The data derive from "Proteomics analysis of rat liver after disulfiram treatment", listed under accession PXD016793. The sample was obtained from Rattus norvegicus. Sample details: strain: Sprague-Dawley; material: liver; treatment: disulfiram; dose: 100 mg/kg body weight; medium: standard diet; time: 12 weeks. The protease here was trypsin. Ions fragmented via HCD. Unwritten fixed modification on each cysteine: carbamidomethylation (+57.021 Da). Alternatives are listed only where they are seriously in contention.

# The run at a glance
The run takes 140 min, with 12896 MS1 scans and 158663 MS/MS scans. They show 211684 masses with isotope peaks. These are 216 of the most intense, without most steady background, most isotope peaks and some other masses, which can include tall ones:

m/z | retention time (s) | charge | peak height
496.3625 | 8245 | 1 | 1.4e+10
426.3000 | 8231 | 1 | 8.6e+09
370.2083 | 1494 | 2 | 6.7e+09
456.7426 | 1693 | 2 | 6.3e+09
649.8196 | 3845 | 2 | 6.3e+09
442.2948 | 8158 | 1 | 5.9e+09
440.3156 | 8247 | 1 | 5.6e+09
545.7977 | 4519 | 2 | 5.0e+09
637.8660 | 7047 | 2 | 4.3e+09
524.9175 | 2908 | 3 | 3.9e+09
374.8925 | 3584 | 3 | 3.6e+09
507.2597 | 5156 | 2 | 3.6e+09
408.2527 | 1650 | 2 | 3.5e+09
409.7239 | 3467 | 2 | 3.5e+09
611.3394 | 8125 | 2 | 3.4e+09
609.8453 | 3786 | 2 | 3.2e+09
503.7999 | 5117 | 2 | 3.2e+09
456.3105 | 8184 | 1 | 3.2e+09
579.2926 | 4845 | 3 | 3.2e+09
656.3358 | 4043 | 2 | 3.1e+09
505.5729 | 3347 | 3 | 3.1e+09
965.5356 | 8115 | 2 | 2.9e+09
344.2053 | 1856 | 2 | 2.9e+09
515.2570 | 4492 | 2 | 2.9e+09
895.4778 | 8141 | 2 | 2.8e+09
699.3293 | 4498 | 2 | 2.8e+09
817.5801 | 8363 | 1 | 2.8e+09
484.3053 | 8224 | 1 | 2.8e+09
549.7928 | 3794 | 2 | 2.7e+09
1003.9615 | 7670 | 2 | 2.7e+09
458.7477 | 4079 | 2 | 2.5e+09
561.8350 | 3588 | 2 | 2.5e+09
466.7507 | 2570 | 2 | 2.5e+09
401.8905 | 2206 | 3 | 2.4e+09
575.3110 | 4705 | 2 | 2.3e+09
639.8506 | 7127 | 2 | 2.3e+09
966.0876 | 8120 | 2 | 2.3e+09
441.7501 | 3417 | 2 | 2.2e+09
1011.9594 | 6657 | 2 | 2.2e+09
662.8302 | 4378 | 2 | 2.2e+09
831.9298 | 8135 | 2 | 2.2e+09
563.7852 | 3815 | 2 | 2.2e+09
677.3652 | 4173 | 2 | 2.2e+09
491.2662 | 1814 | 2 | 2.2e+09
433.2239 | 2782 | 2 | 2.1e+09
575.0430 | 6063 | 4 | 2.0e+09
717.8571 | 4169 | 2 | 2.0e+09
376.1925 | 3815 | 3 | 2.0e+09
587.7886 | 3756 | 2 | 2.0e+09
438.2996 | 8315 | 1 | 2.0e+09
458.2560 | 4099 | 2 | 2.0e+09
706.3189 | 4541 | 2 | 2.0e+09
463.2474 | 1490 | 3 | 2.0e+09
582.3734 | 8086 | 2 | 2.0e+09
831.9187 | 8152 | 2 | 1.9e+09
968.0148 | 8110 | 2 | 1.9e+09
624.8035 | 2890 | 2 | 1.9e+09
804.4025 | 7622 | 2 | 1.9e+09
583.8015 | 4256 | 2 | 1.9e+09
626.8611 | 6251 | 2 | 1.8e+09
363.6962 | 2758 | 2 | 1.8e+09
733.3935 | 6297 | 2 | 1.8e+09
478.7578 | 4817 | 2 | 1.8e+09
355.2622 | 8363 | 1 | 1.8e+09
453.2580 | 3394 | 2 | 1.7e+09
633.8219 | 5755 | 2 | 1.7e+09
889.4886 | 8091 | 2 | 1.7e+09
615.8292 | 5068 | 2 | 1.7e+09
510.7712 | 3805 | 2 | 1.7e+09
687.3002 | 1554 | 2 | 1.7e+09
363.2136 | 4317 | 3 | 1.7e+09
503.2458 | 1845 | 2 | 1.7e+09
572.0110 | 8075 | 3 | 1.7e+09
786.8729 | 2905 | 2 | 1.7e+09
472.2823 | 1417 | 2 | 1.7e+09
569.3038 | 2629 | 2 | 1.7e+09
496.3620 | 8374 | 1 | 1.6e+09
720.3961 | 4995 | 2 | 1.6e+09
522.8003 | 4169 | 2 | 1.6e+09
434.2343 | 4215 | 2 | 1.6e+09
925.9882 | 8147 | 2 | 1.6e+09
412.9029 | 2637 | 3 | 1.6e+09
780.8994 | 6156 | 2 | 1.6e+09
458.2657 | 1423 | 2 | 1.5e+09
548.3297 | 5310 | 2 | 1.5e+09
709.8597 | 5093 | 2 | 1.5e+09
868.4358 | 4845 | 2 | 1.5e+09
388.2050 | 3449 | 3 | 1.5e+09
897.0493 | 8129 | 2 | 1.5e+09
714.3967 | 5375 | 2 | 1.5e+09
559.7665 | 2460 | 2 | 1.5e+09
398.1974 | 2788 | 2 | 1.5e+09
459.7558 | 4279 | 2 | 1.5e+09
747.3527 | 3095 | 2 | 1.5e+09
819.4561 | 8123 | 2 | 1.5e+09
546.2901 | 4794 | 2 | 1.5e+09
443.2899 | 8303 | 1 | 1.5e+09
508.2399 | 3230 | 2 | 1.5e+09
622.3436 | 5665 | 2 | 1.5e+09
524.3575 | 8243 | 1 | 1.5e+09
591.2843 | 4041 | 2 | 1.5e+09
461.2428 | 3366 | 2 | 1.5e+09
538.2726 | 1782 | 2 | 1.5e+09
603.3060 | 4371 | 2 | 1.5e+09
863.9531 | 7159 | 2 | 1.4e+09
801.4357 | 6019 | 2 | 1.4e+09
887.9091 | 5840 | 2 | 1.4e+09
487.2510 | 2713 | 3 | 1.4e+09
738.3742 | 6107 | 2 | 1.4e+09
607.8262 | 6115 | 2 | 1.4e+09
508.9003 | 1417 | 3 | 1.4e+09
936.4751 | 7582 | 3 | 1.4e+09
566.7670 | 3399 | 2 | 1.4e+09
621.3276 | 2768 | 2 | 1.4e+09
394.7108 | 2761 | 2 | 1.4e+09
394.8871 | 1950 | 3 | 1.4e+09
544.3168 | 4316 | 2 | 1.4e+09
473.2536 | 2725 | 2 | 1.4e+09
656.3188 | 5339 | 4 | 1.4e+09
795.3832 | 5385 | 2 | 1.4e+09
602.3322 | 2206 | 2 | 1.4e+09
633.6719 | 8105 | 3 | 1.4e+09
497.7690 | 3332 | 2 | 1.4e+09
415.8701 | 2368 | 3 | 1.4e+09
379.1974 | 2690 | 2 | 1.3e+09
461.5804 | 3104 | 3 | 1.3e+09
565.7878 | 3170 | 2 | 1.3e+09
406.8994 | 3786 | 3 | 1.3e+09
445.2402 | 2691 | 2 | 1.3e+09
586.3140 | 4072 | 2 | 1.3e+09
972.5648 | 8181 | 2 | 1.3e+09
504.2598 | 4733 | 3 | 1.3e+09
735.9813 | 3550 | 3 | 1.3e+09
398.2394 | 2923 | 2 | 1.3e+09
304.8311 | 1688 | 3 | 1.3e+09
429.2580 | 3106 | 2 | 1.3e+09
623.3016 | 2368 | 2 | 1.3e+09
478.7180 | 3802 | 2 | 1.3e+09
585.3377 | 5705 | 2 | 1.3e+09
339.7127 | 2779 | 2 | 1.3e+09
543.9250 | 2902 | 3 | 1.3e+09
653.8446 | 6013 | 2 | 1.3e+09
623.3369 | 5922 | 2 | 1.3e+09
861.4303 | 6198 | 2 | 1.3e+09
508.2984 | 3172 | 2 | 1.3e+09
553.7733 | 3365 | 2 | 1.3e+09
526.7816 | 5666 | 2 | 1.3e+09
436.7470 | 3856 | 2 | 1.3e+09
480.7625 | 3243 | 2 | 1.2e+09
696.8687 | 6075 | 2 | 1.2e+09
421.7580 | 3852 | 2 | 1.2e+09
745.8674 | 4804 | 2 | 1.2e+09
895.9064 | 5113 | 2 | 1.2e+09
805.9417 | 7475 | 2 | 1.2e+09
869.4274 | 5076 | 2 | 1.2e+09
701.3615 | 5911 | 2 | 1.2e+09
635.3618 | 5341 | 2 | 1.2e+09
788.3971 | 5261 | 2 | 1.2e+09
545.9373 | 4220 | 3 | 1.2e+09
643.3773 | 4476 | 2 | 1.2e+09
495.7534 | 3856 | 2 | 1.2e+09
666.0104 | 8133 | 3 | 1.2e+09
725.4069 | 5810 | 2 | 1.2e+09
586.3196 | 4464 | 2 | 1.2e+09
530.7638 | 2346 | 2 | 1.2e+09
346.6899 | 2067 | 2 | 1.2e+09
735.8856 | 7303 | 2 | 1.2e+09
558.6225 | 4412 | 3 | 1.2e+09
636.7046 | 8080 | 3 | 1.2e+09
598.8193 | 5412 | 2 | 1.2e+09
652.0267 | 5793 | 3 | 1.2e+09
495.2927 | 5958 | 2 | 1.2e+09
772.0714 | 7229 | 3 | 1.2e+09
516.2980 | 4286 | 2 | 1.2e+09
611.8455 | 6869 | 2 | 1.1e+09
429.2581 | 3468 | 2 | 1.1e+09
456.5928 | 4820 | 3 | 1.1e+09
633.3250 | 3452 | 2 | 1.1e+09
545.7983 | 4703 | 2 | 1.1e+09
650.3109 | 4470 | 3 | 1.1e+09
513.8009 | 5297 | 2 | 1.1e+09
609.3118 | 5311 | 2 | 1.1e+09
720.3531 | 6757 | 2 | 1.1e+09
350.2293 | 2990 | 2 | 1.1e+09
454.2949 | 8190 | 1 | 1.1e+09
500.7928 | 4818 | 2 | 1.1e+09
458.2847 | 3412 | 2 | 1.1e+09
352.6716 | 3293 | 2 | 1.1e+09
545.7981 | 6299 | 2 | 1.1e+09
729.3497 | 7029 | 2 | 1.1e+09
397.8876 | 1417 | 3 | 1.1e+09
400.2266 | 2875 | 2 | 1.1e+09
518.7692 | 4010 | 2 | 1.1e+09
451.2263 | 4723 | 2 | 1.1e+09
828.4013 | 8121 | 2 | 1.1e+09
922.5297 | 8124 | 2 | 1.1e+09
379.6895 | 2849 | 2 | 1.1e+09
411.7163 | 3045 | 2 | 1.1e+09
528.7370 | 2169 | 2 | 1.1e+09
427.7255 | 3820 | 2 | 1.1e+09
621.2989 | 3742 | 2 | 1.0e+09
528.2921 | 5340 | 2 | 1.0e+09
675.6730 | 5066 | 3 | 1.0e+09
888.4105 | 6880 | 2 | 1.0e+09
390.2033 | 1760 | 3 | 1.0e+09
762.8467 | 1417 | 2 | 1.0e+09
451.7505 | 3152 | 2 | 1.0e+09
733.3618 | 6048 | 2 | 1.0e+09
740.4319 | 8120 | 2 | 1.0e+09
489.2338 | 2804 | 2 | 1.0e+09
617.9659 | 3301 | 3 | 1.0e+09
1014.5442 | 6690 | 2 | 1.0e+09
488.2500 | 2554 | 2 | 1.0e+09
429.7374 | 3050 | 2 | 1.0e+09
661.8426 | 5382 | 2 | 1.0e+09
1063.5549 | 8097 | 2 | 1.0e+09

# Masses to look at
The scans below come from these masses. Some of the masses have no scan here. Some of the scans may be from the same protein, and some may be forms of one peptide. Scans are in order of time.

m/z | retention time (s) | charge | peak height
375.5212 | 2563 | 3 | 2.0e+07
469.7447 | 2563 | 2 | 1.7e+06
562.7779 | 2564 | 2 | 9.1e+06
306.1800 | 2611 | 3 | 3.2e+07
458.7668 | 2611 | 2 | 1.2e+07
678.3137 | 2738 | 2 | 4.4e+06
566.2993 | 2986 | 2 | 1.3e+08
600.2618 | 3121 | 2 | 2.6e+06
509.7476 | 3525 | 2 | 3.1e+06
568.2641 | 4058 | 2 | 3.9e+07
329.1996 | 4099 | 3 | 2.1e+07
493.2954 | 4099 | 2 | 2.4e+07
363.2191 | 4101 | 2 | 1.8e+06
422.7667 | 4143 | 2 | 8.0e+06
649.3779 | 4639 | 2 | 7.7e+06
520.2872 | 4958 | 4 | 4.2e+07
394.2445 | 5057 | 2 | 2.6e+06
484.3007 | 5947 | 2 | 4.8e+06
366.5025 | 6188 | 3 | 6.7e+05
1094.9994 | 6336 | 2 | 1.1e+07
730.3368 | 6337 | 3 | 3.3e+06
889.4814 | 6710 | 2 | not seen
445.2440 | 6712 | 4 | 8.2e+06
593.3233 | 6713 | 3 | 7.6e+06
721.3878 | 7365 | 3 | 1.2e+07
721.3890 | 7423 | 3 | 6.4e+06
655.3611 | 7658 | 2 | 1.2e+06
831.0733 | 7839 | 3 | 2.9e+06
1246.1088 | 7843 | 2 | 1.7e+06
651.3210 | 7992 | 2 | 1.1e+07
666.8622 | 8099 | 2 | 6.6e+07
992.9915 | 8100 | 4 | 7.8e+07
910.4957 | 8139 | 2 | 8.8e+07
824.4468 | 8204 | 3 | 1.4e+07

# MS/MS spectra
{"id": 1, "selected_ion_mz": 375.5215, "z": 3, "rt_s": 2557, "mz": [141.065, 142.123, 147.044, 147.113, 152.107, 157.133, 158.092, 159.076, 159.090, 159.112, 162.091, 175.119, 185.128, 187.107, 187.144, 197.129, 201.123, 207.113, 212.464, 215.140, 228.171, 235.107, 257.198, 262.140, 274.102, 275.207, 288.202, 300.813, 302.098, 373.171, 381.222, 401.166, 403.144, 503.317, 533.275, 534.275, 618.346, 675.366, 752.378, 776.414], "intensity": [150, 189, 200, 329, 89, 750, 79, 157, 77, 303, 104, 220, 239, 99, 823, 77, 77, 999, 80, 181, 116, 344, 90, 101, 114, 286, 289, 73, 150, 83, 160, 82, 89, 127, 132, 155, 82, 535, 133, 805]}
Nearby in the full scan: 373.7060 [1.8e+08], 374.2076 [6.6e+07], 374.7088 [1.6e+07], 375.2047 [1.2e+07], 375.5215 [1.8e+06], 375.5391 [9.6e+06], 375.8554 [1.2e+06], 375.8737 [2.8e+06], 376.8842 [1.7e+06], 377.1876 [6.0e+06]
Best hit: ADSVAWNPHK
ID confidence: 90%
Peak identities:
| m/z | ion |
|---|---|
| 147.113 | y1 +K |
| 381.222 | y3 +PH |
| 752.378 | y6 +AWN |
| 274.102 | b3 +ADS |
| 373.171 | b4 +V |
| 159.076 | a2 |
| 159.090 | immonium W |
Probably co-isolated: YALTGDEVKK, charge 3, m/z 375.20; its peaks: b2 235.107, y2 275.207, y4 503.317, y5 618.346, y6 675.366, y7 776.414

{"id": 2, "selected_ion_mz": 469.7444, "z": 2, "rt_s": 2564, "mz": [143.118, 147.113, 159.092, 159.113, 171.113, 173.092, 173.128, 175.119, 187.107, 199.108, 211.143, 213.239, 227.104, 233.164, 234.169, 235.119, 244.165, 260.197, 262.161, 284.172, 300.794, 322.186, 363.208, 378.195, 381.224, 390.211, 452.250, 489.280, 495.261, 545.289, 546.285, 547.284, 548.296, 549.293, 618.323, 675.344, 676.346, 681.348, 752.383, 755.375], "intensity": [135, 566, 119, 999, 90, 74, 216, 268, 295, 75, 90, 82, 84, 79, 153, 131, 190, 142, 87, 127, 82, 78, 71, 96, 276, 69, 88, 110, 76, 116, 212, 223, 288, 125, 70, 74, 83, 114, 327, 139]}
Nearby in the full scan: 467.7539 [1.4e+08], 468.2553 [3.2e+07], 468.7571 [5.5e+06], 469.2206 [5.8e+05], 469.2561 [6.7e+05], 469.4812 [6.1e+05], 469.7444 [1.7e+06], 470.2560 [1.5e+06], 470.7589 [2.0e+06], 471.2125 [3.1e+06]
Against scan 1, this peptide measures about 186.07 Da lighter. The two peak together, so the shorter may have broken off the longer in the ion source. Shared peaks include scan 1's y1, y3 and y6. Moved by the same mass: that scan's b4 to 187.107 (b2 here).
Best hit: SVAWNPHK
ID confidence: 99%
Peak identities:
| m/z | ion |
|---|---|
| 147.113 | y1 +K |
| 284.172 | y2 +H |
| 381.224 | y3 +P |
| 495.261 | y4 +N |
| 681.348 | y5 +W |
| 752.383 | y6 +A |
| 187.107 | b2 +SV |
| 159.113 | a2 |
| 143.118 | internal VA-CO |
| 171.113 | internal VA |
| 235.119 | internal PH |
| 159.092 | immonium W |

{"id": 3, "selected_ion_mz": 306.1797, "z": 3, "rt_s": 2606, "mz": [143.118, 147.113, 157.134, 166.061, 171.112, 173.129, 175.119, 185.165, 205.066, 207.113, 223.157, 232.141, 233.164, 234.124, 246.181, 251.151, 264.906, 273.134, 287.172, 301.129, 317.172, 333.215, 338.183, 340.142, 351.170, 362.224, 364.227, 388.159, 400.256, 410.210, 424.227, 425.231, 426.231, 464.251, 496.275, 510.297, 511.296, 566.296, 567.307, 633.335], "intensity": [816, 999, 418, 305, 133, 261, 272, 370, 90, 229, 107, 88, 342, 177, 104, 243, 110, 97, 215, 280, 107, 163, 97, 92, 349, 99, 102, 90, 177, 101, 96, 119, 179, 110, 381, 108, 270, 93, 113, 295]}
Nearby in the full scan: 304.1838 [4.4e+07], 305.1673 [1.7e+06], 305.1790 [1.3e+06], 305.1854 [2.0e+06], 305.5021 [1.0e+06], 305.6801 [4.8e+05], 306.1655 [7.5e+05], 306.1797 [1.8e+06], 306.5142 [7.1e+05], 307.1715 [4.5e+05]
Best hit: AVIHYSVK
ID confidence: 99%
Peak identities:
| m/z | ion |
|---|---|
| 147.113 | y1 +K |
| 246.181 | y2 +V |
| 333.215 | y3 +S |
| 496.275 | y4 +Y |
| 633.335 | y5 +H |
| 317.172 | y5^2 |
| 171.112 | b2 +AV |
| 143.118 | a2 |
| 388.159 | internal HYS |

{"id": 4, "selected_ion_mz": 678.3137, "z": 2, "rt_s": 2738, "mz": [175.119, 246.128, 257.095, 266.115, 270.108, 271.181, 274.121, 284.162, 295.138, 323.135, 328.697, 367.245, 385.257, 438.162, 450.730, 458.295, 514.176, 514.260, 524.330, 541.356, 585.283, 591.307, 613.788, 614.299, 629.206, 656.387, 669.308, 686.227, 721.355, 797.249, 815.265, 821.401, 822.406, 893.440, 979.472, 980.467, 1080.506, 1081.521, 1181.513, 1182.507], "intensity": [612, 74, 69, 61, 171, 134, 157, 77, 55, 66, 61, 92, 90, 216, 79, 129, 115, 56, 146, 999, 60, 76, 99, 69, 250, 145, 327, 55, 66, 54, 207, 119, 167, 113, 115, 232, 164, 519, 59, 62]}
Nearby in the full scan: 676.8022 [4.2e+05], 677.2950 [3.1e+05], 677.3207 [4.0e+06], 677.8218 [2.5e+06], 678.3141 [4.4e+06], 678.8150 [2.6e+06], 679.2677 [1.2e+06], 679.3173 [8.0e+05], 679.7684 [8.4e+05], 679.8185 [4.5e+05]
Best hit: EGPGDEDDPLRR
ID confidence: 99%
Peak identities:
| m/z | ion |
|---|---|
| 175.119 | y1 +R |
| 541.356 | y4 +PLR |
| 656.387 | y5 +D |
| 450.730 | y7^2 +ED |
| 585.283 | y10^2 +PGD |
| 613.788 | y11^2 +G |
| 815.265 | b8 |
| 1181.513 | b11 +PLR |
| 524.330 | y4-NH3 |
| 266.115 | b3-H2O |
| 323.135 | b4-H2O |
| 438.162 | b5-H2O |
| 797.249 | b8-H2O |
| 669.308 | precursor-H2O^2 |
| 270.108 | internal PGD |
| 367.245 | internal PLR |
| 514.176 | internal PGDED |
| 629.206 | internal PGDEDD |
| 1182.507 | b11 isotope |

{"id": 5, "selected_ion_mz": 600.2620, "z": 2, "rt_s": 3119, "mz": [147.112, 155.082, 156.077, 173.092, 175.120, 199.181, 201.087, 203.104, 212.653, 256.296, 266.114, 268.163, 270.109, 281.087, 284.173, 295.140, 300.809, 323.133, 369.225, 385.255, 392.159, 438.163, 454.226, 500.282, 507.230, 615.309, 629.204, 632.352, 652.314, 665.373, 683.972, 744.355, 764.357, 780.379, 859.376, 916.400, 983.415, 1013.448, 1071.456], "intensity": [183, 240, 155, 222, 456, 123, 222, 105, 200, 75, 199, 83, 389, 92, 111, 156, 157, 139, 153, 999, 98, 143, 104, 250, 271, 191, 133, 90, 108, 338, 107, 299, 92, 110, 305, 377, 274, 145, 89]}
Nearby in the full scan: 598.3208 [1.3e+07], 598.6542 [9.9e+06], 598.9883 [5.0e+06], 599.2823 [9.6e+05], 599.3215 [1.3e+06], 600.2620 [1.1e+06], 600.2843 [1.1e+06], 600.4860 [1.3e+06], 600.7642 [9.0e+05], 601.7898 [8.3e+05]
Compared with scan 4, the neutral mass is about 156.10 Da lighter. The peaks in common include that scan's y1. Shifted by that mass, divided by the ion's charge: that scan's y4 to 385.255 (y3 here), y5 to 500.282 (y4 here), y10^2 to 507.230 (y9^2 here).
Best hit: EGPGDEDDPLR
ID confidence: 99%
Peak identities:
| m/z | ion |
|---|---|
| 175.120 | y1 +R |
| 385.255 | y3 +PL |
| 500.282 | y4 +D |
| 615.309 | y5 +D |
| 744.355 | y6 +E |
| 859.376 | y7 +D |
| 916.400 | y8 +G |
| 1013.448 | y9 +P |
| 507.230 | y9^2 |
| 266.114 | b3-H2O |
| 323.133 | b4-H2O |
| 438.163 | b5-H2O |
| 155.082 | internal GP |
| 270.109 | internal PGD |
| 629.204 | internal PGDEDD |

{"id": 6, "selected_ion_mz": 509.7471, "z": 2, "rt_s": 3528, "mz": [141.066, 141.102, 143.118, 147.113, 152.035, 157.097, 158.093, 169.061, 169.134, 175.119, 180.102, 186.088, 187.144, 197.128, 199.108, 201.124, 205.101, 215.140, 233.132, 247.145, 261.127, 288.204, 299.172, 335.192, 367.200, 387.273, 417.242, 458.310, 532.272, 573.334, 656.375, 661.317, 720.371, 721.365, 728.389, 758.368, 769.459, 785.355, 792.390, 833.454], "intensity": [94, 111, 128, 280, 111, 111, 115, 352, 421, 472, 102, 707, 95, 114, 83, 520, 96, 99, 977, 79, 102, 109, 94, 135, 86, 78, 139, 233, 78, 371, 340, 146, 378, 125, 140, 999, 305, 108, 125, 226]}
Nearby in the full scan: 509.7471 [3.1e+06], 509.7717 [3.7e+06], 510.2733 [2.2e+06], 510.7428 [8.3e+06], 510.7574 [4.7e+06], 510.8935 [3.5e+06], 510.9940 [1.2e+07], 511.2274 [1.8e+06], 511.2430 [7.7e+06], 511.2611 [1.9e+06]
Best hit: M(ox)IPEDLER
ID confidence: 99%
Peak identities:
| m/z | ion |
|---|---|
| 175.119 | y1 +R |
| 417.242 | y3 +LE |
| 532.272 | y4 +D |
| 661.317 | y5 +E |
| 758.368 | y6 +P |
| 261.127 | b2 +M(ox)I |
| 158.093 | y1-NH3 |
| 197.128 | b2-CH4SO |
| 233.132 | a2 |
Probably co-isolated: GQIM(ox)DAVIR, charge 2, m/z 509.77; its peaks: b2 186.088, y2 288.204, b3 299.172, y3 387.273, y4 458.310, y5 573.334, y6 720.371, y7 833.454

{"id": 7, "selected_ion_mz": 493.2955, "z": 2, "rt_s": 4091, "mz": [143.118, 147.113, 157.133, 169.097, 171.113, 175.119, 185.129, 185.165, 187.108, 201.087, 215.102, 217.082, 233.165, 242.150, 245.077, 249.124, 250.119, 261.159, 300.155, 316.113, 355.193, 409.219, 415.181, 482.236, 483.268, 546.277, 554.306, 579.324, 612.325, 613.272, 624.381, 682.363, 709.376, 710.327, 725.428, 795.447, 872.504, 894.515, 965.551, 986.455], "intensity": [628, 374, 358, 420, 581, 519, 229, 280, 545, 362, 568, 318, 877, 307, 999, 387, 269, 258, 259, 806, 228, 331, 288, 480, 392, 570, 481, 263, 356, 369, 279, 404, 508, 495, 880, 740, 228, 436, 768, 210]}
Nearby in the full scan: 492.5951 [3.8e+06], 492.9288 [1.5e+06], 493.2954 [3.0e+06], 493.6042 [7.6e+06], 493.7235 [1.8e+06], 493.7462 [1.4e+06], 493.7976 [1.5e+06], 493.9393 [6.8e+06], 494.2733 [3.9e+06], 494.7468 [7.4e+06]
Best hit: LFTGLAHVK
ID confidence: 98%
Peak identities:
| m/z | ion |
|---|---|
| 147.113 | y1 +K |
| 624.381 | y6 |
| 725.428 | y7 +T |
| 872.504 | y8 +F |
| 261.159 | b2 +LF |
| 233.165 | a2 |

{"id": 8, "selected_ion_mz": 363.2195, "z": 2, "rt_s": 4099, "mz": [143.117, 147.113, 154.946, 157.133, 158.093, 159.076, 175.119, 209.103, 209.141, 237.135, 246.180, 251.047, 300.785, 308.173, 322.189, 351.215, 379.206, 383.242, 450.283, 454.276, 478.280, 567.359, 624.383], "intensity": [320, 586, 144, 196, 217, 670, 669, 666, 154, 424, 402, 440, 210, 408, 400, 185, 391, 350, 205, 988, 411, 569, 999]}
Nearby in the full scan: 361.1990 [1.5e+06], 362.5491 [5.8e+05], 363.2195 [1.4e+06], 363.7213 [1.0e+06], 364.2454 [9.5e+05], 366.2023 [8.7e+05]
Best hit: TGLAHVK
ID confidence: 99%
Peak identities:
| m/z | ion |
|---|---|
| 147.113 | y1 +K |
| 246.180 | y2 +V |
| 383.242 | y3 +H |
| 454.276 | y4 +A |
| 567.359 | y5 +L |
| 624.383 | y6 +G |
| 159.076 | b2 +TG |
| 209.103 | internal AH |
| 209.141 | internal HV-CO |
| 237.135 | internal HV |
| 308.173 | internal AHV |
| 322.189 | internal LAH |
| 379.206 | internal GLAH |

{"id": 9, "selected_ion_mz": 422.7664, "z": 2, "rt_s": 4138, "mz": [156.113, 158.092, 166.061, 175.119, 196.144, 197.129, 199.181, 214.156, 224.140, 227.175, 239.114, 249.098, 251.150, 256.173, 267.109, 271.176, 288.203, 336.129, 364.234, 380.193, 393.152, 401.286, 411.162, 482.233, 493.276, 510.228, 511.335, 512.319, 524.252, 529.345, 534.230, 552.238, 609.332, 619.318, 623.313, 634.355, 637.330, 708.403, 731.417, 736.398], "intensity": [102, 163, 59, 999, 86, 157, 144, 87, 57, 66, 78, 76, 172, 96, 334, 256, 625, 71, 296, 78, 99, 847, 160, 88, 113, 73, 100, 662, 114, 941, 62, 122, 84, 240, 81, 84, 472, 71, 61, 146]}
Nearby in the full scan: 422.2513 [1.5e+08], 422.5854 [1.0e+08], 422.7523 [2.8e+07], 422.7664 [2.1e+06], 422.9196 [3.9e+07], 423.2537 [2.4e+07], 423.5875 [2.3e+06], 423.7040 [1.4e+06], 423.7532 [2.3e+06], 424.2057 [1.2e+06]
Best hit: unidentified

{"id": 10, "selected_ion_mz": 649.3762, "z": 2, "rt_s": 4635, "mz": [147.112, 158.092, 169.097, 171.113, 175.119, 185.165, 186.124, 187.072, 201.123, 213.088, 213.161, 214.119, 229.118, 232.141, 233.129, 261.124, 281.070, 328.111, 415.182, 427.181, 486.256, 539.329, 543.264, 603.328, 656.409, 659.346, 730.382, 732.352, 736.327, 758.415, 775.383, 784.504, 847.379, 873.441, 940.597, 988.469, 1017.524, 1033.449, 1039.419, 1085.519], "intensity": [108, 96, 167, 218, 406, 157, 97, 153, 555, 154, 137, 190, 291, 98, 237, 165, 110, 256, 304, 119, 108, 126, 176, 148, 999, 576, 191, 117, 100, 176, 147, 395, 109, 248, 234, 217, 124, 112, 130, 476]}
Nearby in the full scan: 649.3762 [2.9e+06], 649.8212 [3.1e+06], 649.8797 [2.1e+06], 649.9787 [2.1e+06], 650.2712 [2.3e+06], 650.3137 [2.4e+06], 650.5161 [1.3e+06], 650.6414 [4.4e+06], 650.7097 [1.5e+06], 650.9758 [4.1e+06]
Best hit: DLEGVKPAVLTR
ID confidence: 99%
Peak identities:
| m/z | ion |
|---|---|
| 175.119 | y1 +R |
| 656.409 | y6 |
| 784.504 | y7 +K |
| 940.597 | y9 +GV |
| 229.118 | b2 +DL |
| 415.182 | b4 +EG |
| 158.092 | y1-NH3 |
| 201.123 | a2 |
Probably co-isolated: VNPDDVGGEALGR, charge 2, m/z 649.82; its peaks: b2 214.119, y2 232.141, y7 659.346, y8 758.415, y9 873.441, y10 988.469, y11 1085.519

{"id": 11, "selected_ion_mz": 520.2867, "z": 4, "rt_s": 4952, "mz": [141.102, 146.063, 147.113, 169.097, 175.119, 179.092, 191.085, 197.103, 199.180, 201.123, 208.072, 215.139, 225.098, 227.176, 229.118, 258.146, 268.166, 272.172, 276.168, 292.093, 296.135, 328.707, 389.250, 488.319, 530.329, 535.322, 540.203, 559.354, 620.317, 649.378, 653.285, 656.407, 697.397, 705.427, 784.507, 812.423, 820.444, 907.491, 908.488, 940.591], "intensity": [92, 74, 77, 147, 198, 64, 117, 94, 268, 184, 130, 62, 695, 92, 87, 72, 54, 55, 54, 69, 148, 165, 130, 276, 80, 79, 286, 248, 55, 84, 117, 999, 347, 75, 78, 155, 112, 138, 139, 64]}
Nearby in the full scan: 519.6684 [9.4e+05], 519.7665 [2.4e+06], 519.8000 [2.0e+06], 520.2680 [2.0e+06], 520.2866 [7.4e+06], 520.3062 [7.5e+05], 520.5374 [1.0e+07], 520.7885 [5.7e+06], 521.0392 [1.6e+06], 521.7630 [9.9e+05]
Compared with scan 10, the neutral mass is about 780.38 Da heavier. Recurring here: that scan's y1, y6, y7 and y9.
Best hit: SHAEDLKDLEGVKPAVLTR
ID confidence: 99%
Peak identities:
| m/z | ion |
|---|---|
| 175.119 | y1 +R |
| 276.168 | y2 +T |
| 389.250 | y3 +L |
| 488.319 | y4 +V |
| 559.354 | y5 +A |
| 656.407 | y6 +P |
| 328.707 | y6^2 |
| 784.507 | y7 +K |
| 940.591 | y9 +GV |
| 535.322 | y10^2 +E |
| 649.378 | y12^2 +DL |
| 225.098 | b2 +SH |
| 296.135 | b3 +A |
| 540.203 | b5 +ED |
| 653.285 | b6 +L |
| 197.103 | a2 |
| 141.102 | internal PA-CO |
| 169.097 | internal PA |
| 201.123 | internal DL-CO |
| 215.139 | internal LT |
| 229.118 | internal DL |
| 268.166 | internal PAV |

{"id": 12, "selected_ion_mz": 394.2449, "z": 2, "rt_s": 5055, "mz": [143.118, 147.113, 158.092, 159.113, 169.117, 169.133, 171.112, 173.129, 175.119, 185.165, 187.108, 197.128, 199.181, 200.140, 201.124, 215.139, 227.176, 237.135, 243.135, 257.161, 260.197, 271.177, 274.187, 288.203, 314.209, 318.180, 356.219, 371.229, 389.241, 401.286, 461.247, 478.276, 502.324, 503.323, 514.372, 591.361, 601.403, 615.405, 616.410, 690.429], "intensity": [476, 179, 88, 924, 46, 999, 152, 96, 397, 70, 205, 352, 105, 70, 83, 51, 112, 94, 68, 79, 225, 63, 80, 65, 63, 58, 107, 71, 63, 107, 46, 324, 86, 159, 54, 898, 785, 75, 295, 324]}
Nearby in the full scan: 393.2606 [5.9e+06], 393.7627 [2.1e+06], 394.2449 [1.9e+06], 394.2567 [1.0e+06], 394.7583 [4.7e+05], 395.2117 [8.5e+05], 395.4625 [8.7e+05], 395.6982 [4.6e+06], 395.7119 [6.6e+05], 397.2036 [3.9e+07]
Best hit: PVLGFVR
ID confidence: 99%
Peak identities:
| m/z | ion |
|---|---|
| 175.119 | y1 +R |
| 274.187 | y2 +V |
| 478.276 | y4 +GF |
| 591.361 | y5 +L |
| 690.429 | y6 +V |
| 197.128 | b2 +PV |
| 158.092 | y1-NH3 |
| 257.161 | y2-NH3 |
| 461.247 | y4-NH3 |
| 169.133 | a2 |
| 143.118 | internal LG-CO |
| 171.112 | internal LG |
| 318.180 | internal LGF |

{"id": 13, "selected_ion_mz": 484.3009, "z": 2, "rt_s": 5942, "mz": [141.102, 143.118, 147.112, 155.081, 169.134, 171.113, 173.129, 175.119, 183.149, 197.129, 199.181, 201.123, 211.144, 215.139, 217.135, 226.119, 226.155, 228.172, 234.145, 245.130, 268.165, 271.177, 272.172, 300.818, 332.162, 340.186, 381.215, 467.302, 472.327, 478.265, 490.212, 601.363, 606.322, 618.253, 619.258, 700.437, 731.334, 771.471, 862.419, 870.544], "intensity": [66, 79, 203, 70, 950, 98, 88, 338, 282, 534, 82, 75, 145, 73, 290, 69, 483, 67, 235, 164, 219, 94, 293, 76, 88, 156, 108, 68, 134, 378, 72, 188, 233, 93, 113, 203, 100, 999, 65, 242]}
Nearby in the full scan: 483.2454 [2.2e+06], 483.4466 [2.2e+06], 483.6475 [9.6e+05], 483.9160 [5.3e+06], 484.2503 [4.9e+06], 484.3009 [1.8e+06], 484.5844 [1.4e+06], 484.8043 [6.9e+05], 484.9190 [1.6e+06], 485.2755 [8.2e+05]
Best hit: PVAVEALLR
ID confidence: 99%
Peak identities:
| m/z | ion |
|---|---|
| 175.119 | y1 +R |
| 472.327 | y4 +ALL |
| 601.363 | y5 +E |
| 700.437 | y6 +V |
| 771.471 | y7 +A |
| 870.544 | y8 +V |
| 197.129 | b2 +PV |
| 268.165 | b3 +A |
| 271.177 | y2-NH3 |
| 478.265 | b5-H2O |
| 169.134 | a2 |
| 143.118 | internal VA-CO |
| 171.113 | internal VA |

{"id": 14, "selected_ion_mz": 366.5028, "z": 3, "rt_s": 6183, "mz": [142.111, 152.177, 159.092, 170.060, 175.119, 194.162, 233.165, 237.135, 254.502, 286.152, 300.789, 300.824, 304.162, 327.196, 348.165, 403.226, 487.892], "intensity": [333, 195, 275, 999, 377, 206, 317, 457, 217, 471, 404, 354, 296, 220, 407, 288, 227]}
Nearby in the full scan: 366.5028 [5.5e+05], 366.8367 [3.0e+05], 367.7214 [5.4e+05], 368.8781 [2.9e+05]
Best hit: ERSHHM(ox)ER
ID confidence: 35%
Peak identities:
| m/z | ion |
|---|---|
| 175.119 | y1 +R |
| 304.162 | y2 +E |
| 286.152 | b2 +ER |

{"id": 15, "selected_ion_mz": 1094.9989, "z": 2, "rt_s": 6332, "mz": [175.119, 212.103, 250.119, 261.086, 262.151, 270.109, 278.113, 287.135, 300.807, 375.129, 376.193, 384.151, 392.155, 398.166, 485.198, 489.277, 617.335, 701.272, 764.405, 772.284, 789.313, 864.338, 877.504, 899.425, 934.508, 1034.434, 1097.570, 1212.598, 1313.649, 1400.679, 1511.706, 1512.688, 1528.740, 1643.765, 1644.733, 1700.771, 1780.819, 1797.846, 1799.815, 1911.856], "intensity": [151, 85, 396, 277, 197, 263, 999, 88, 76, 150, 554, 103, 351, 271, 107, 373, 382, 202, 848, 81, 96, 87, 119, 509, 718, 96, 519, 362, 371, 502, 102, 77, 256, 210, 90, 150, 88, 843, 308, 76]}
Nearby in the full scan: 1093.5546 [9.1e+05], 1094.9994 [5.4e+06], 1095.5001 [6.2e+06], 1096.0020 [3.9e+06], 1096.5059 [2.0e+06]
Best hit: NYNPGDQSTDYGIFQINSR
ID confidence: 99%
Peak identities:
| m/z | ion |
|---|---|
| 175.119 | y1 +R |
| 262.151 | y2 +S |
| 376.193 | y3 +N |
| 489.277 | y4 +I |
| 617.335 | y5 +Q |
| 764.405 | y6 +F |
| 934.508 | y8 +GI |
| 1097.570 | y9 +Y |
| 1212.598 | y10 +D |
| 1313.649 | y11 +T |
| 1400.679 | y12 +S |
| 1528.740 | y13 +Q |
| 1643.765 | y14 +D |
| 1700.771 | y15 +G |
| 1797.846 | y16 +P |
| 899.425 | y16^2 |
| 278.113 | b2 +NY |
| 392.155 | b3 +N |
| 789.313 | b7 |
| 1511.706 | y13-NH3 |
| 1780.819 | y16-NH3 |
| 261.086 | b2-NH3 |
| 375.129 | b3-NH3 |
| 772.284 | b7-NH3 |
| 250.119 | a2 |
| 212.103 | internal NP |
| 270.109 | internal PGD |
| 384.151 | internal NPGD |
| 398.166 | internal PGDQ |
| 485.198 | internal PGDQS |

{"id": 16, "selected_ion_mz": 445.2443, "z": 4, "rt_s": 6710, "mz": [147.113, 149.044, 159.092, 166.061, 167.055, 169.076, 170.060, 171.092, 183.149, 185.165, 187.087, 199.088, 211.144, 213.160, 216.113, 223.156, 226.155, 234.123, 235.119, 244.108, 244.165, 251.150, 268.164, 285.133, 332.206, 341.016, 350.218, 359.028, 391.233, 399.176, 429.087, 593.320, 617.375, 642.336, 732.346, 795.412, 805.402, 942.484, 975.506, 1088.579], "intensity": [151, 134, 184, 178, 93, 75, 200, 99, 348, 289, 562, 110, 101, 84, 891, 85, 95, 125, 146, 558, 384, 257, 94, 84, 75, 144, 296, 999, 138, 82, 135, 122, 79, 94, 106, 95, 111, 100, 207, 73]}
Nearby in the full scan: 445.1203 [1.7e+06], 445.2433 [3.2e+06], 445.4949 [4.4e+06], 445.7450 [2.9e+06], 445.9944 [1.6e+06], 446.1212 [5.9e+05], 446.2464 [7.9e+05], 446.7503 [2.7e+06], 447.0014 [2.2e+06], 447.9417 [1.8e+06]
Best hit: GWVIHPLGLYNHFPK
ID confidence: 99%
Peak identities:
| m/z | ion |
|---|---|
| 147.113 | y1 +K |
| 244.165 | y2 +P |
| 391.233 | y3 +F |
| 642.336 | y5 +NH |
| 805.402 | y6 +Y |
| 975.506 | y8 +GL |
| 1088.579 | y9 +L |
| 244.108 | b2 +GW |
| 593.320 | b5 +VIH |
| 226.155 | y2-H2O |
| 216.113 | a2 |
| 268.164 | internal PLG |
| 350.218 | internal VIH |
| 399.176 | internal NHF |
| 159.092 | immonium W |

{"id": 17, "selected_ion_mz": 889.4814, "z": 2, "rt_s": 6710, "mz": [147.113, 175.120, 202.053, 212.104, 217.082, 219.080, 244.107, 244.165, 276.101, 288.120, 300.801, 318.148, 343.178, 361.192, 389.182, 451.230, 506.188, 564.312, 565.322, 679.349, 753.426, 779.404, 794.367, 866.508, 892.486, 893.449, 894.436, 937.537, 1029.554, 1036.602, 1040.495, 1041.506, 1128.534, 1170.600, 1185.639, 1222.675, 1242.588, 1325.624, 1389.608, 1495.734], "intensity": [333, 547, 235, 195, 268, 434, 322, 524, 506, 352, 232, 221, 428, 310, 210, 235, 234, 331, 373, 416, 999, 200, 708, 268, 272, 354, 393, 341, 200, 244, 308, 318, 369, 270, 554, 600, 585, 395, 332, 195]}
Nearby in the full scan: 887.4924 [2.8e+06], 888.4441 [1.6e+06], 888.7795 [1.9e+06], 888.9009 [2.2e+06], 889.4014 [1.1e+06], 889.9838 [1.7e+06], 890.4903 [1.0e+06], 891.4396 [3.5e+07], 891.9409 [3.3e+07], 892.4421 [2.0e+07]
The same neutral mass as scan 16, in a different charge state and at about the same time. The peaks in common include scan 16's b2, y1 and y2.
Best hit: GWVIHPLGLYNHFPK
ID confidence: 90%
Peak identities:
| m/z | ion |
|---|---|
| 147.113 | y1 +K |
| 244.165 | y2 +P |
| 1185.639 | y10 |
| 244.107 | b2 +GW |
| 343.178 | b3 +V |
| 451.230 | y7-NH3^2 |

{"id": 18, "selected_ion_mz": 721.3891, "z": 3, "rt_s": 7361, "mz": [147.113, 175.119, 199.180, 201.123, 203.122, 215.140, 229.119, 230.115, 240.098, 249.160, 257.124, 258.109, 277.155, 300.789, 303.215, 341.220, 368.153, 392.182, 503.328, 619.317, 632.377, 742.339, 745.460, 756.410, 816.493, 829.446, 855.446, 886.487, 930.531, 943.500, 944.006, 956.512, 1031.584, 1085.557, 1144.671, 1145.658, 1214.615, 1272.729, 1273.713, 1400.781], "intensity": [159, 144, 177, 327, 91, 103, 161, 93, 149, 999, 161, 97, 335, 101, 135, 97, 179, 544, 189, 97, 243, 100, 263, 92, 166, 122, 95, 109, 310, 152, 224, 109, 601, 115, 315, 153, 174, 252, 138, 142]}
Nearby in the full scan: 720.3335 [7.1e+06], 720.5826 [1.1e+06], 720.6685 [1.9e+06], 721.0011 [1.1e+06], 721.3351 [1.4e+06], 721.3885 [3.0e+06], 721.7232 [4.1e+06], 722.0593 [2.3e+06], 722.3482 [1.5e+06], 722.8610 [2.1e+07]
Best hit: LYDIEQQQITNALESIRK
ID confidence: 99%
Peak identities:
| m/z | ion |
|---|---|
| 147.113 | y1 +K |
| 303.215 | y2 +R |
| 503.328 | y4 +SI |
| 632.377 | y5 +E |
| 745.460 | y6 +L |
| 816.493 | y7 +A |
| 930.531 | y8 +N |
| 1031.584 | y9 +T |
| 1144.671 | y10 +I |
| 1272.729 | y11 +Q |
| 1400.781 | y12 +Q |
| 829.446 | y14^2 +EQ |
| 943.500 | y16^2 +DI |
| 277.155 | b2 +LY |
| 392.182 | b3 +D |
| 756.410 | y13-NH3^2 |
| 1214.615 | b10-H2O |
| 249.160 | a2 |
| 201.123 | internal SI |
| 215.140 | internal IT |
| 229.119 | internal DI |
| 230.115 | internal EQ-CO |
| 240.098 | internal EQ-H2O |
| 257.124 | internal QQ |
| 258.109 | internal EQ |
| 944.006 | y16^2 isotope |

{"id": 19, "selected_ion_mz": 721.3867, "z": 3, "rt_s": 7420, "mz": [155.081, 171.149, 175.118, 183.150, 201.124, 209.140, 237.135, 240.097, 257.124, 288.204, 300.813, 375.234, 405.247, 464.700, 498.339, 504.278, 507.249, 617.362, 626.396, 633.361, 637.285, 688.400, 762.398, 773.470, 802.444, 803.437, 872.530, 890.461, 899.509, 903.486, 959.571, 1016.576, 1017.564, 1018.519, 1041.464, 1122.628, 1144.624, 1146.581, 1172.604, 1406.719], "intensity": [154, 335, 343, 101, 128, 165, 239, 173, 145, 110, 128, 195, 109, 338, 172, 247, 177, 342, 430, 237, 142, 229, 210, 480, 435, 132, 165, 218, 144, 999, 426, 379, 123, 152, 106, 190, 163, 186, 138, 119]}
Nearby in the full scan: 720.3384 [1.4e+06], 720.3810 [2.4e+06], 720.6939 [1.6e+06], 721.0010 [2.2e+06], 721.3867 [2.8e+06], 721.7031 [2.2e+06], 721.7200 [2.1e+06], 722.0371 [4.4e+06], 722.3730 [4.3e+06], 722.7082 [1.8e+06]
Best hit: KLYDIEQQQITNALESIR
ID confidence: 99%
Peak identities:
| m/z | ion |
|---|---|
| 175.118 | y1 +R |
| 288.204 | y2 +I |
| 375.234 | y3 +S |
| 504.278 | y4 +E |
| 617.362 | y5 +L |
| 688.400 | y6 +A |
| 802.444 | y7 +N |
| 903.486 | y8 +T |
| 1016.576 | y9 +I |
| 1144.624 | y10 +Q |
| 405.247 | b3 +KLY |
| 633.361 | b5 +DI |
| 762.398 | b6 +E |
| 890.461 | b7 +Q |
| 1018.519 | b8 +Q |
| 1146.581 | b9 +Q |
| 201.124 | internal SI |
| 257.124 | internal QQ |

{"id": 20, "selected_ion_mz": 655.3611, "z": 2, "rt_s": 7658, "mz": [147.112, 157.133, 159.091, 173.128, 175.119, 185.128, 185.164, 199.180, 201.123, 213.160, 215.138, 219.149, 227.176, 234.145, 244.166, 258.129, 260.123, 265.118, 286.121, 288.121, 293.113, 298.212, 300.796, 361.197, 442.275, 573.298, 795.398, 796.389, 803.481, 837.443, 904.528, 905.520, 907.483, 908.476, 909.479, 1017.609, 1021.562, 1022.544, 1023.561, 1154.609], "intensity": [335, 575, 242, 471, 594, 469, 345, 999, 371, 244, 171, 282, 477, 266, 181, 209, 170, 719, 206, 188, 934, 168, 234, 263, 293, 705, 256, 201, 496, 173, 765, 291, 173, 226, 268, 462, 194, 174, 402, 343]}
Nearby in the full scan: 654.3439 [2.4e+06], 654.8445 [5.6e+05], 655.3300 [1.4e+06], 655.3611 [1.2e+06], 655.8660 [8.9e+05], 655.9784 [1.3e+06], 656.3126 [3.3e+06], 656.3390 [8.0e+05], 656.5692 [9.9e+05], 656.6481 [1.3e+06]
Best hit: YEITFTLPAVR
ID confidence: 99%
Peak identities:
| m/z | ion |
|---|---|
| 175.119 | y1 +R |
| 442.275 | y4 +PAV |
| 803.481 | y7 +FTL |
| 904.528 | y8 +T |
| 1017.609 | y9 +I |
| 293.113 | b2 +YE |
| 265.118 | a2 |

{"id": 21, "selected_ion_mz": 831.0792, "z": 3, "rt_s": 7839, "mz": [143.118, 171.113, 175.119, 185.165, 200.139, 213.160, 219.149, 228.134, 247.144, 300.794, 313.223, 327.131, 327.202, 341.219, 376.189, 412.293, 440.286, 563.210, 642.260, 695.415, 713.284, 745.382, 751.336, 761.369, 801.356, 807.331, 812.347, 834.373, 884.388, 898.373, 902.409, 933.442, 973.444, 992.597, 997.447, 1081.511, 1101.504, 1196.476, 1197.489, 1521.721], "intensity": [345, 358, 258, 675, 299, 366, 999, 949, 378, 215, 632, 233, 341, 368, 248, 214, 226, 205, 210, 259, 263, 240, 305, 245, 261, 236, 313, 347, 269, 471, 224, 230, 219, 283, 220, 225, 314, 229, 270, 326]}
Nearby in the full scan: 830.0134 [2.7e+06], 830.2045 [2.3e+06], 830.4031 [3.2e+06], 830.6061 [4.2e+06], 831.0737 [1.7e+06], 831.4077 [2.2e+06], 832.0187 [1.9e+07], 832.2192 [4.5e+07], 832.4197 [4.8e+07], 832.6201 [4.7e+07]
Best hit: LVEEGIVSPNDLDLVM(ox)SDGLGM(ox)R
ID confidence: 60%
Peak identities:
| m/z | ion |
|---|---|
| 175.119 | y1 +R |
| 751.336 | y7 |
| 898.373 | y8 +M(ox) |
| 997.447 | y9 +V |
| 213.160 | b2 +LV |
| 834.373 | y8-CH4SO |
| 933.442 | y9-CH4SO |
| 185.165 | a2 |

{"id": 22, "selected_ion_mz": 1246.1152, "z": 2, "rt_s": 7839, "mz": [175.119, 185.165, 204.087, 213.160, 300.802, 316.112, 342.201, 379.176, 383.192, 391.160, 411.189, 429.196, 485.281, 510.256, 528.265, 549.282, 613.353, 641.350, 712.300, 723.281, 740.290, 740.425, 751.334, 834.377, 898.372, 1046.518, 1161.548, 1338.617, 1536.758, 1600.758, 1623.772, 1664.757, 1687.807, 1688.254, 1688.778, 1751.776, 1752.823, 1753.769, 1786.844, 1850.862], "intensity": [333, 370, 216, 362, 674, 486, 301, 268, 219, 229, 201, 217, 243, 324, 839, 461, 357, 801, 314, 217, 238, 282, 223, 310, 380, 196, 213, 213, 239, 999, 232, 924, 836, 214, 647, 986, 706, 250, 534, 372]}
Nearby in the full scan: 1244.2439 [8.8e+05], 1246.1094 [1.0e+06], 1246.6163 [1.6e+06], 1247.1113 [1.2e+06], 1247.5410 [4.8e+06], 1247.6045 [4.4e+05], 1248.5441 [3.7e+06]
Best hit: LVEEGIVSPNDLDLVM(ox)SDGLGM(ox)R
ID confidence: 90%
Peak identities:
| m/z | ion |
|---|---|
| 175.119 | y1 +R |
| 379.176 | y3 +GM(ox) |
| 549.282 | y5 +GL |
| 751.334 | y7 +SD |
| 898.372 | y8 +M(ox) |
| 1338.617 | y12 |
| 1664.757 | y15 +PND |
| 1751.776 | y16 +S |
| 1850.862 | y17 +V |
| 213.160 | b2 +LV |
| 342.201 | b3 +E |
| 528.265 | b5 +EG |
| 641.350 | b6 +I |
| 740.425 | b7 +V |
| 485.281 | y5-CH4SO |
| 834.377 | y8-CH4SO |
| 1161.548 | y11-CH4SO |
| 1600.758 | y15-CH4SO |
| 510.256 | b5-H2O |
| 185.165 | a2 |
| 613.353 | a6 |
| 316.112 | internal EEG |
| 429.196 | internal EEGI |

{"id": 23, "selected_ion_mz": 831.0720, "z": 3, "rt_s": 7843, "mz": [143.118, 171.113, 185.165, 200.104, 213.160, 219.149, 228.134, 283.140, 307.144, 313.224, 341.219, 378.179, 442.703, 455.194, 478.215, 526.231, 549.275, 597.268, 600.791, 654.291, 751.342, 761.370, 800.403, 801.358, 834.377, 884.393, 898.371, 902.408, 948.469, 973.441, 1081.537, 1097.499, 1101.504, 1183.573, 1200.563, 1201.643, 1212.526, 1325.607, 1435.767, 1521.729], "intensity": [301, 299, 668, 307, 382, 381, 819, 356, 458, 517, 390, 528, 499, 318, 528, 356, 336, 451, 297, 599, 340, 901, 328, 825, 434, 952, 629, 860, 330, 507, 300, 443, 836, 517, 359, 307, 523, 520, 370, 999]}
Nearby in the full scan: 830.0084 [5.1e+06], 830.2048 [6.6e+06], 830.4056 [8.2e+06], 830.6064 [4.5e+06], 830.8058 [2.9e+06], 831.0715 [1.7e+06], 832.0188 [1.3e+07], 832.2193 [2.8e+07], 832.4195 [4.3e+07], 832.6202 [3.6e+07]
The same neutral mass as scan 22, in a different charge state and at about the same time. The peaks in common include scan 22's b2, y5, y7 and y8.
Best hit: LVEEGIVSPNDLDLVM(ox)SDGLGM(ox)R
ID confidence: 60%
Peak identities:
| m/z | ion |
|---|---|
| 549.275 | y5 |
| 751.342 | y7 +SD |
| 898.371 | y8 +M(ox) |
| 213.160 | b2 +LV |
| 834.377 | y8-CH4SO |
| 185.165 | a2 |

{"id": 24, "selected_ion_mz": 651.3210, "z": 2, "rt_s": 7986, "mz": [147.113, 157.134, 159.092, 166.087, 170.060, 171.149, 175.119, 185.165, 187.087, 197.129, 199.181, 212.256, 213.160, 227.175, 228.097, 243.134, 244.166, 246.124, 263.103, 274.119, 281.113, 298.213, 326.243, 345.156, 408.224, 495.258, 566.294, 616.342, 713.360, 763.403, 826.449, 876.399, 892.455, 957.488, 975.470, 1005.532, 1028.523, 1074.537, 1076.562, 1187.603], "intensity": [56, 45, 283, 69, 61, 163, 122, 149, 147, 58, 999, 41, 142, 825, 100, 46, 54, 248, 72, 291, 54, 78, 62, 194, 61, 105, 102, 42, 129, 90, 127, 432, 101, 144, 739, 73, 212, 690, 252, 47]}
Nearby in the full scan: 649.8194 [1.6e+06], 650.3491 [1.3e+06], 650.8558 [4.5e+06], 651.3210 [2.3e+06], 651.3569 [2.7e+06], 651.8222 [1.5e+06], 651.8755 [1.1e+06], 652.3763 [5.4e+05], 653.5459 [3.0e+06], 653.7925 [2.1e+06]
Best hit: SWAMLFASGGFK
ID confidence: 99%
Peak identities:
| m/z | ion |
|---|---|
| 147.113 | y1 +K |
| 408.224 | y4 +GGF |
| 495.258 | y5 +S |
| 566.294 | y6 +A |
| 713.360 | y7 +F |
| 826.449 | y8 +L |
| 957.488 | y9 +M |
| 1028.523 | y10 +A |
| 274.119 | b2 +SW |
| 345.156 | b3 +A |
| 246.124 | a2 |
| 159.092 | immonium W |
Probably co-isolated: LLALEFAQELR, charge 2, m/z 651.87; its peaks: y1 175.119, b2 227.175, b3 298.213, y5 616.342, y7 892.455, y8 1005.532

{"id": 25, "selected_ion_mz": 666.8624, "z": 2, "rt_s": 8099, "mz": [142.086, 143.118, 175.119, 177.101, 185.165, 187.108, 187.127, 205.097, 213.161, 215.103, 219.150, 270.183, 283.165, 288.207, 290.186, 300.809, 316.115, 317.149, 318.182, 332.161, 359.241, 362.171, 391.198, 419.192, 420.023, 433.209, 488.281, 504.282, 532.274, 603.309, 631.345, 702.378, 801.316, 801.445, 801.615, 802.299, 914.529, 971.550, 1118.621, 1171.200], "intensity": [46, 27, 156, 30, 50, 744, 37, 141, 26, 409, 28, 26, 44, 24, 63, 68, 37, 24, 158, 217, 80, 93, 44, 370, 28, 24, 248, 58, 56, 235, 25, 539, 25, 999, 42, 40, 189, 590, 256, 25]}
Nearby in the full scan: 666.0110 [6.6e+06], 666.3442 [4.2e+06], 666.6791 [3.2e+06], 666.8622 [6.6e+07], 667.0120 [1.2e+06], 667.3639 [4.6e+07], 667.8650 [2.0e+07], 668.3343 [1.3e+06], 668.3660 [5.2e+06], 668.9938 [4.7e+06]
Best hit: DVFGIVVDEAIR
ID confidence: 99%
Peak identities:
| m/z | ion |
|---|---|
| 175.119 | y1 +R |
| 359.241 | y3 +AI |
| 488.281 | y4 +E |
| 603.309 | y5 +D |
| 702.378 | y6 +V |
| 801.445 | y7 +V |
| 914.529 | y8 +I |
| 971.550 | y9 +G |
| 1118.621 | y10 +F |
| 215.103 | b2 +DV |
| 362.171 | b3 +F |
| 419.192 | b4 +G |
| 532.274 | b5 +I |
| 631.345 | b6 +V |
| 187.108 | a2 |
| 391.198 | a4 |
| 504.282 | a5 |
| 177.101 | internal FG-CO |
| 185.165 | internal IV-CO |
| 205.097 | internal FG |
| 213.161 | internal IV |
| 270.183 | internal GIV |
| 316.115 | internal DEA |
| 318.182 | internal FGI |

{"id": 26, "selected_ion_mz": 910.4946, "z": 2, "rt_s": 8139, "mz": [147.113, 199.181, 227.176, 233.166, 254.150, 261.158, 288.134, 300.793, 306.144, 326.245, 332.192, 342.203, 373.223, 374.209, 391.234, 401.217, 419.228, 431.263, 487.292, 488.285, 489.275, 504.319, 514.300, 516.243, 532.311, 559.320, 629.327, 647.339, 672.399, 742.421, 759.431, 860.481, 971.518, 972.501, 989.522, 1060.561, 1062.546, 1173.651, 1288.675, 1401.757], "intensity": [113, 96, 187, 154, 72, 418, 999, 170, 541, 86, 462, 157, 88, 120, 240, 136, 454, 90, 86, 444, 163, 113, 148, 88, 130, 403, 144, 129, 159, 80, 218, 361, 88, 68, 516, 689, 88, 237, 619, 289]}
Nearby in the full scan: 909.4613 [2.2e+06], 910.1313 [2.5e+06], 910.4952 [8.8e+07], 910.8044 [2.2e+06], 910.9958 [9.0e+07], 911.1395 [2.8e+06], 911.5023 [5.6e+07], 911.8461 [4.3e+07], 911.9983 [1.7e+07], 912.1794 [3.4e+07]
Best hit: GTFLLDLAETSLAGVANK
ID confidence: 99%
Peak identities:
| m/z | ion |
|---|---|
| 147.113 | y1 +K |
| 261.158 | y2 +N |
| 332.192 | y3 +A |
| 431.263 | y4 +V |
| 488.285 | y5 +G |
| 559.320 | y6 +A |
| 672.399 | y7 +L |
| 759.431 | y8 +S |
| 860.481 | y9 +T |
| 989.522 | y10 +E |
| 1060.561 | y11 +A |
| 1173.651 | y12 +L |
| 1288.675 | y13 +D |
| 1401.757 | y14 +L |
| 306.144 | b3 +GTF |
| 419.228 | b4 +L |
| 532.311 | b5 +L |
| 647.339 | b6 +D |
| 971.518 | y10-H2O |
| 972.501 | y10-NH3 |
| 288.134 | b3-H2O |
| 401.217 | b4-H2O |
| 514.300 | b5-H2O |
| 629.327 | b6-H2O |
| 391.234 | a4 |
| 504.319 | a5 |
| 199.181 | internal LL-CO |
| 227.176 | internal LL |
| 342.203 | internal LLD |

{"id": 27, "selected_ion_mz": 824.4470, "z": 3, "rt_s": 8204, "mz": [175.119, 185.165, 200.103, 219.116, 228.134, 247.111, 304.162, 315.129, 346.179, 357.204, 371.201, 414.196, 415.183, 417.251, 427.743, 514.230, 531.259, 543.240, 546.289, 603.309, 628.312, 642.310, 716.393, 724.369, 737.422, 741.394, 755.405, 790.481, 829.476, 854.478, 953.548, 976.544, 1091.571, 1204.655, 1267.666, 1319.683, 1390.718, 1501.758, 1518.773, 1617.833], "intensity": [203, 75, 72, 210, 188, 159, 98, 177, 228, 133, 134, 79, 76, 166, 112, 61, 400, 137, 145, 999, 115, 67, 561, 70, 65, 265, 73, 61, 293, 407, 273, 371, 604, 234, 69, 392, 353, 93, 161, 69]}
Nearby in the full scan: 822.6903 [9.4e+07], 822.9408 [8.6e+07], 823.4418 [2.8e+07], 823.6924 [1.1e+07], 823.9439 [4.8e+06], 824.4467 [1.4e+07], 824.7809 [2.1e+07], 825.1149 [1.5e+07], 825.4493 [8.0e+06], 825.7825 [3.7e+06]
Best hit: M(ox)VVANPILVQADIDFLLGELER
ID confidence: 99%
Peak identities:
| m/z | ion |
|---|---|
| 175.119 | y1 +R |
| 304.162 | y2 +E |
| 546.289 | y4 +EL |
| 603.309 | y5 +G |
| 716.393 | y6 +L |
| 829.476 | y7 +L |
| 976.544 | y8 +F |
| 1091.571 | y9 +D |
| 1204.655 | y10 +I |
| 1319.683 | y11 +D |
| 1390.718 | y12 +A |
| 1518.773 | y13 +Q |
| 1617.833 | y14 +V |
| 247.111 | b2 +M(ox)V |
| 346.179 | b3 +V |
| 531.259 | b5 +AN |
| 628.312 | b6 +P |
| 741.394 | b7 +I |
| 854.478 | b8 +L |
| 953.548 | b9 +V |
| 1267.666 | b12 +QAD |
| 1501.758 | y13-NH3 |
| 514.230 | b5-NH3 |
| 724.369 | b7-NH3 |
| 790.481 | b8-CH4SO |
| 219.116 | a2 |
| 200.103 | internal QA |
| 228.134 | internal VQ |
| 315.129 | internal QAD |
| 414.196 | internal VQAD |
| 415.183 | internal ADID |

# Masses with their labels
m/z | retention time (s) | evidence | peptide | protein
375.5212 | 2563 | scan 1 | ADSVAWNPHK | Csad
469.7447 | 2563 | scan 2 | SVAWNPHK | Csad
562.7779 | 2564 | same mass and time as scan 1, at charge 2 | ADSVAWNPHK | Csad
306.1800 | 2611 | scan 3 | AVIHYSVK | Csad
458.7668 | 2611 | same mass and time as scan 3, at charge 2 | AVIHYSVK | Csad
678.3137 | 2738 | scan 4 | EGPGDEDDPLRR | Slc4a1
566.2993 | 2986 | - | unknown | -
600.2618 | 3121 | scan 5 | EGPGDEDDPLR | Slc4a1
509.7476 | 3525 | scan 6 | M(ox)IPEDLER | Csad
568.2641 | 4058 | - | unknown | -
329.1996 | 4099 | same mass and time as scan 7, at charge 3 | LFTGLAHVK | Cryl1
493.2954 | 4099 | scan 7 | LFTGLAHVK | Cryl1
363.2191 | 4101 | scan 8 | TGLAHVK | Cryl1
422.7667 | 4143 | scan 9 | unknown | -
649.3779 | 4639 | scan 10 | DLEGVKPAVLTR | Slc4a1
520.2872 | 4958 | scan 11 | SHAEDLKDLEGVKPAVLTR | Slc4a1
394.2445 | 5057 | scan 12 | PVLGFVR | Slc4a1
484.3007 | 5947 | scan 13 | PVAVEALLR | Csad
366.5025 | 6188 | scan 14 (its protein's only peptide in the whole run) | ERSHHM(ox)ER (only a guess) | Specc1l, if the peptide is right (rests on one peptide)
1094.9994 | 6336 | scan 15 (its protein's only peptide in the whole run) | NYNPGDQSTDYGIFQINSR | Lyz1 (rests on one peptide)
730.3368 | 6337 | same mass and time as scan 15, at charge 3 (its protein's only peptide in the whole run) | NYNPGDQSTDYGIFQINSR | Lyz1 (rests on one peptide)
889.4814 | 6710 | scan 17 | GWVIHPLGLYNHFPK | Slc4a1
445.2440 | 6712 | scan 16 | GWVIHPLGLYNHFPK | Slc4a1
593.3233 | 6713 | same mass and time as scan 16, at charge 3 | GWVIHPLGLYNHFPK | Slc4a1
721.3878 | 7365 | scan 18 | LYDIEQQQITNALESIRK | Cryl1
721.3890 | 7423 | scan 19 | KLYDIEQQQITNALESIR | Cryl1
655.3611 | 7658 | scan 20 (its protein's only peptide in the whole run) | YEITFTLPAVR | Adissp (rests on one peptide)
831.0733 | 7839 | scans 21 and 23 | LVEEGIVSPNDLDLVM(ox)SDGLGM(ox)R (uncertain) | Cryl1, if the peptide is right
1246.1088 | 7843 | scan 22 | LVEEGIVSPNDLDLVM(ox)SDGLGM(ox)R | Cryl1
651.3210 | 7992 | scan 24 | SWAMLFASGGFK | Cryl1
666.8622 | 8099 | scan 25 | DVFGIVVDEAIR | Csad
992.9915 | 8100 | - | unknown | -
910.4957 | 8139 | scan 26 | GTFLLDLAETSLAGVANK | Slc4a1
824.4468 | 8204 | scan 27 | M(ox)VVANPILVQADIDFLLGELER | Csad

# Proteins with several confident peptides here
- Scans 1, 2, 3, 6, 13, 25 and 27: 7 peptides of Cysteine sulfinic acid decarboxylase (Csad, Q64611). These scans cover residues 14-34, 76-83, 219-226, 296-305 and 467-488 of its 493 residues.
- Scans 4, 5, 10, 11, 12, 16, 17 and 26: 7 peptides of Band 3 anion transport protein (Slc4a1, P23562). These scans cover residues 131-148, 176-194, 253-259, 380-391 and 663-677 of its 927 residues.
- Scans 7, 8, 18, 19, 22 and 24: 6 peptides of Lambda-crystallin homolog (Cryl1, Q811X6). These scans cover residues 20-31, 33-51, 131-139 and 209-231 of its 319 residues. Scans 21 and 23 may belong here too.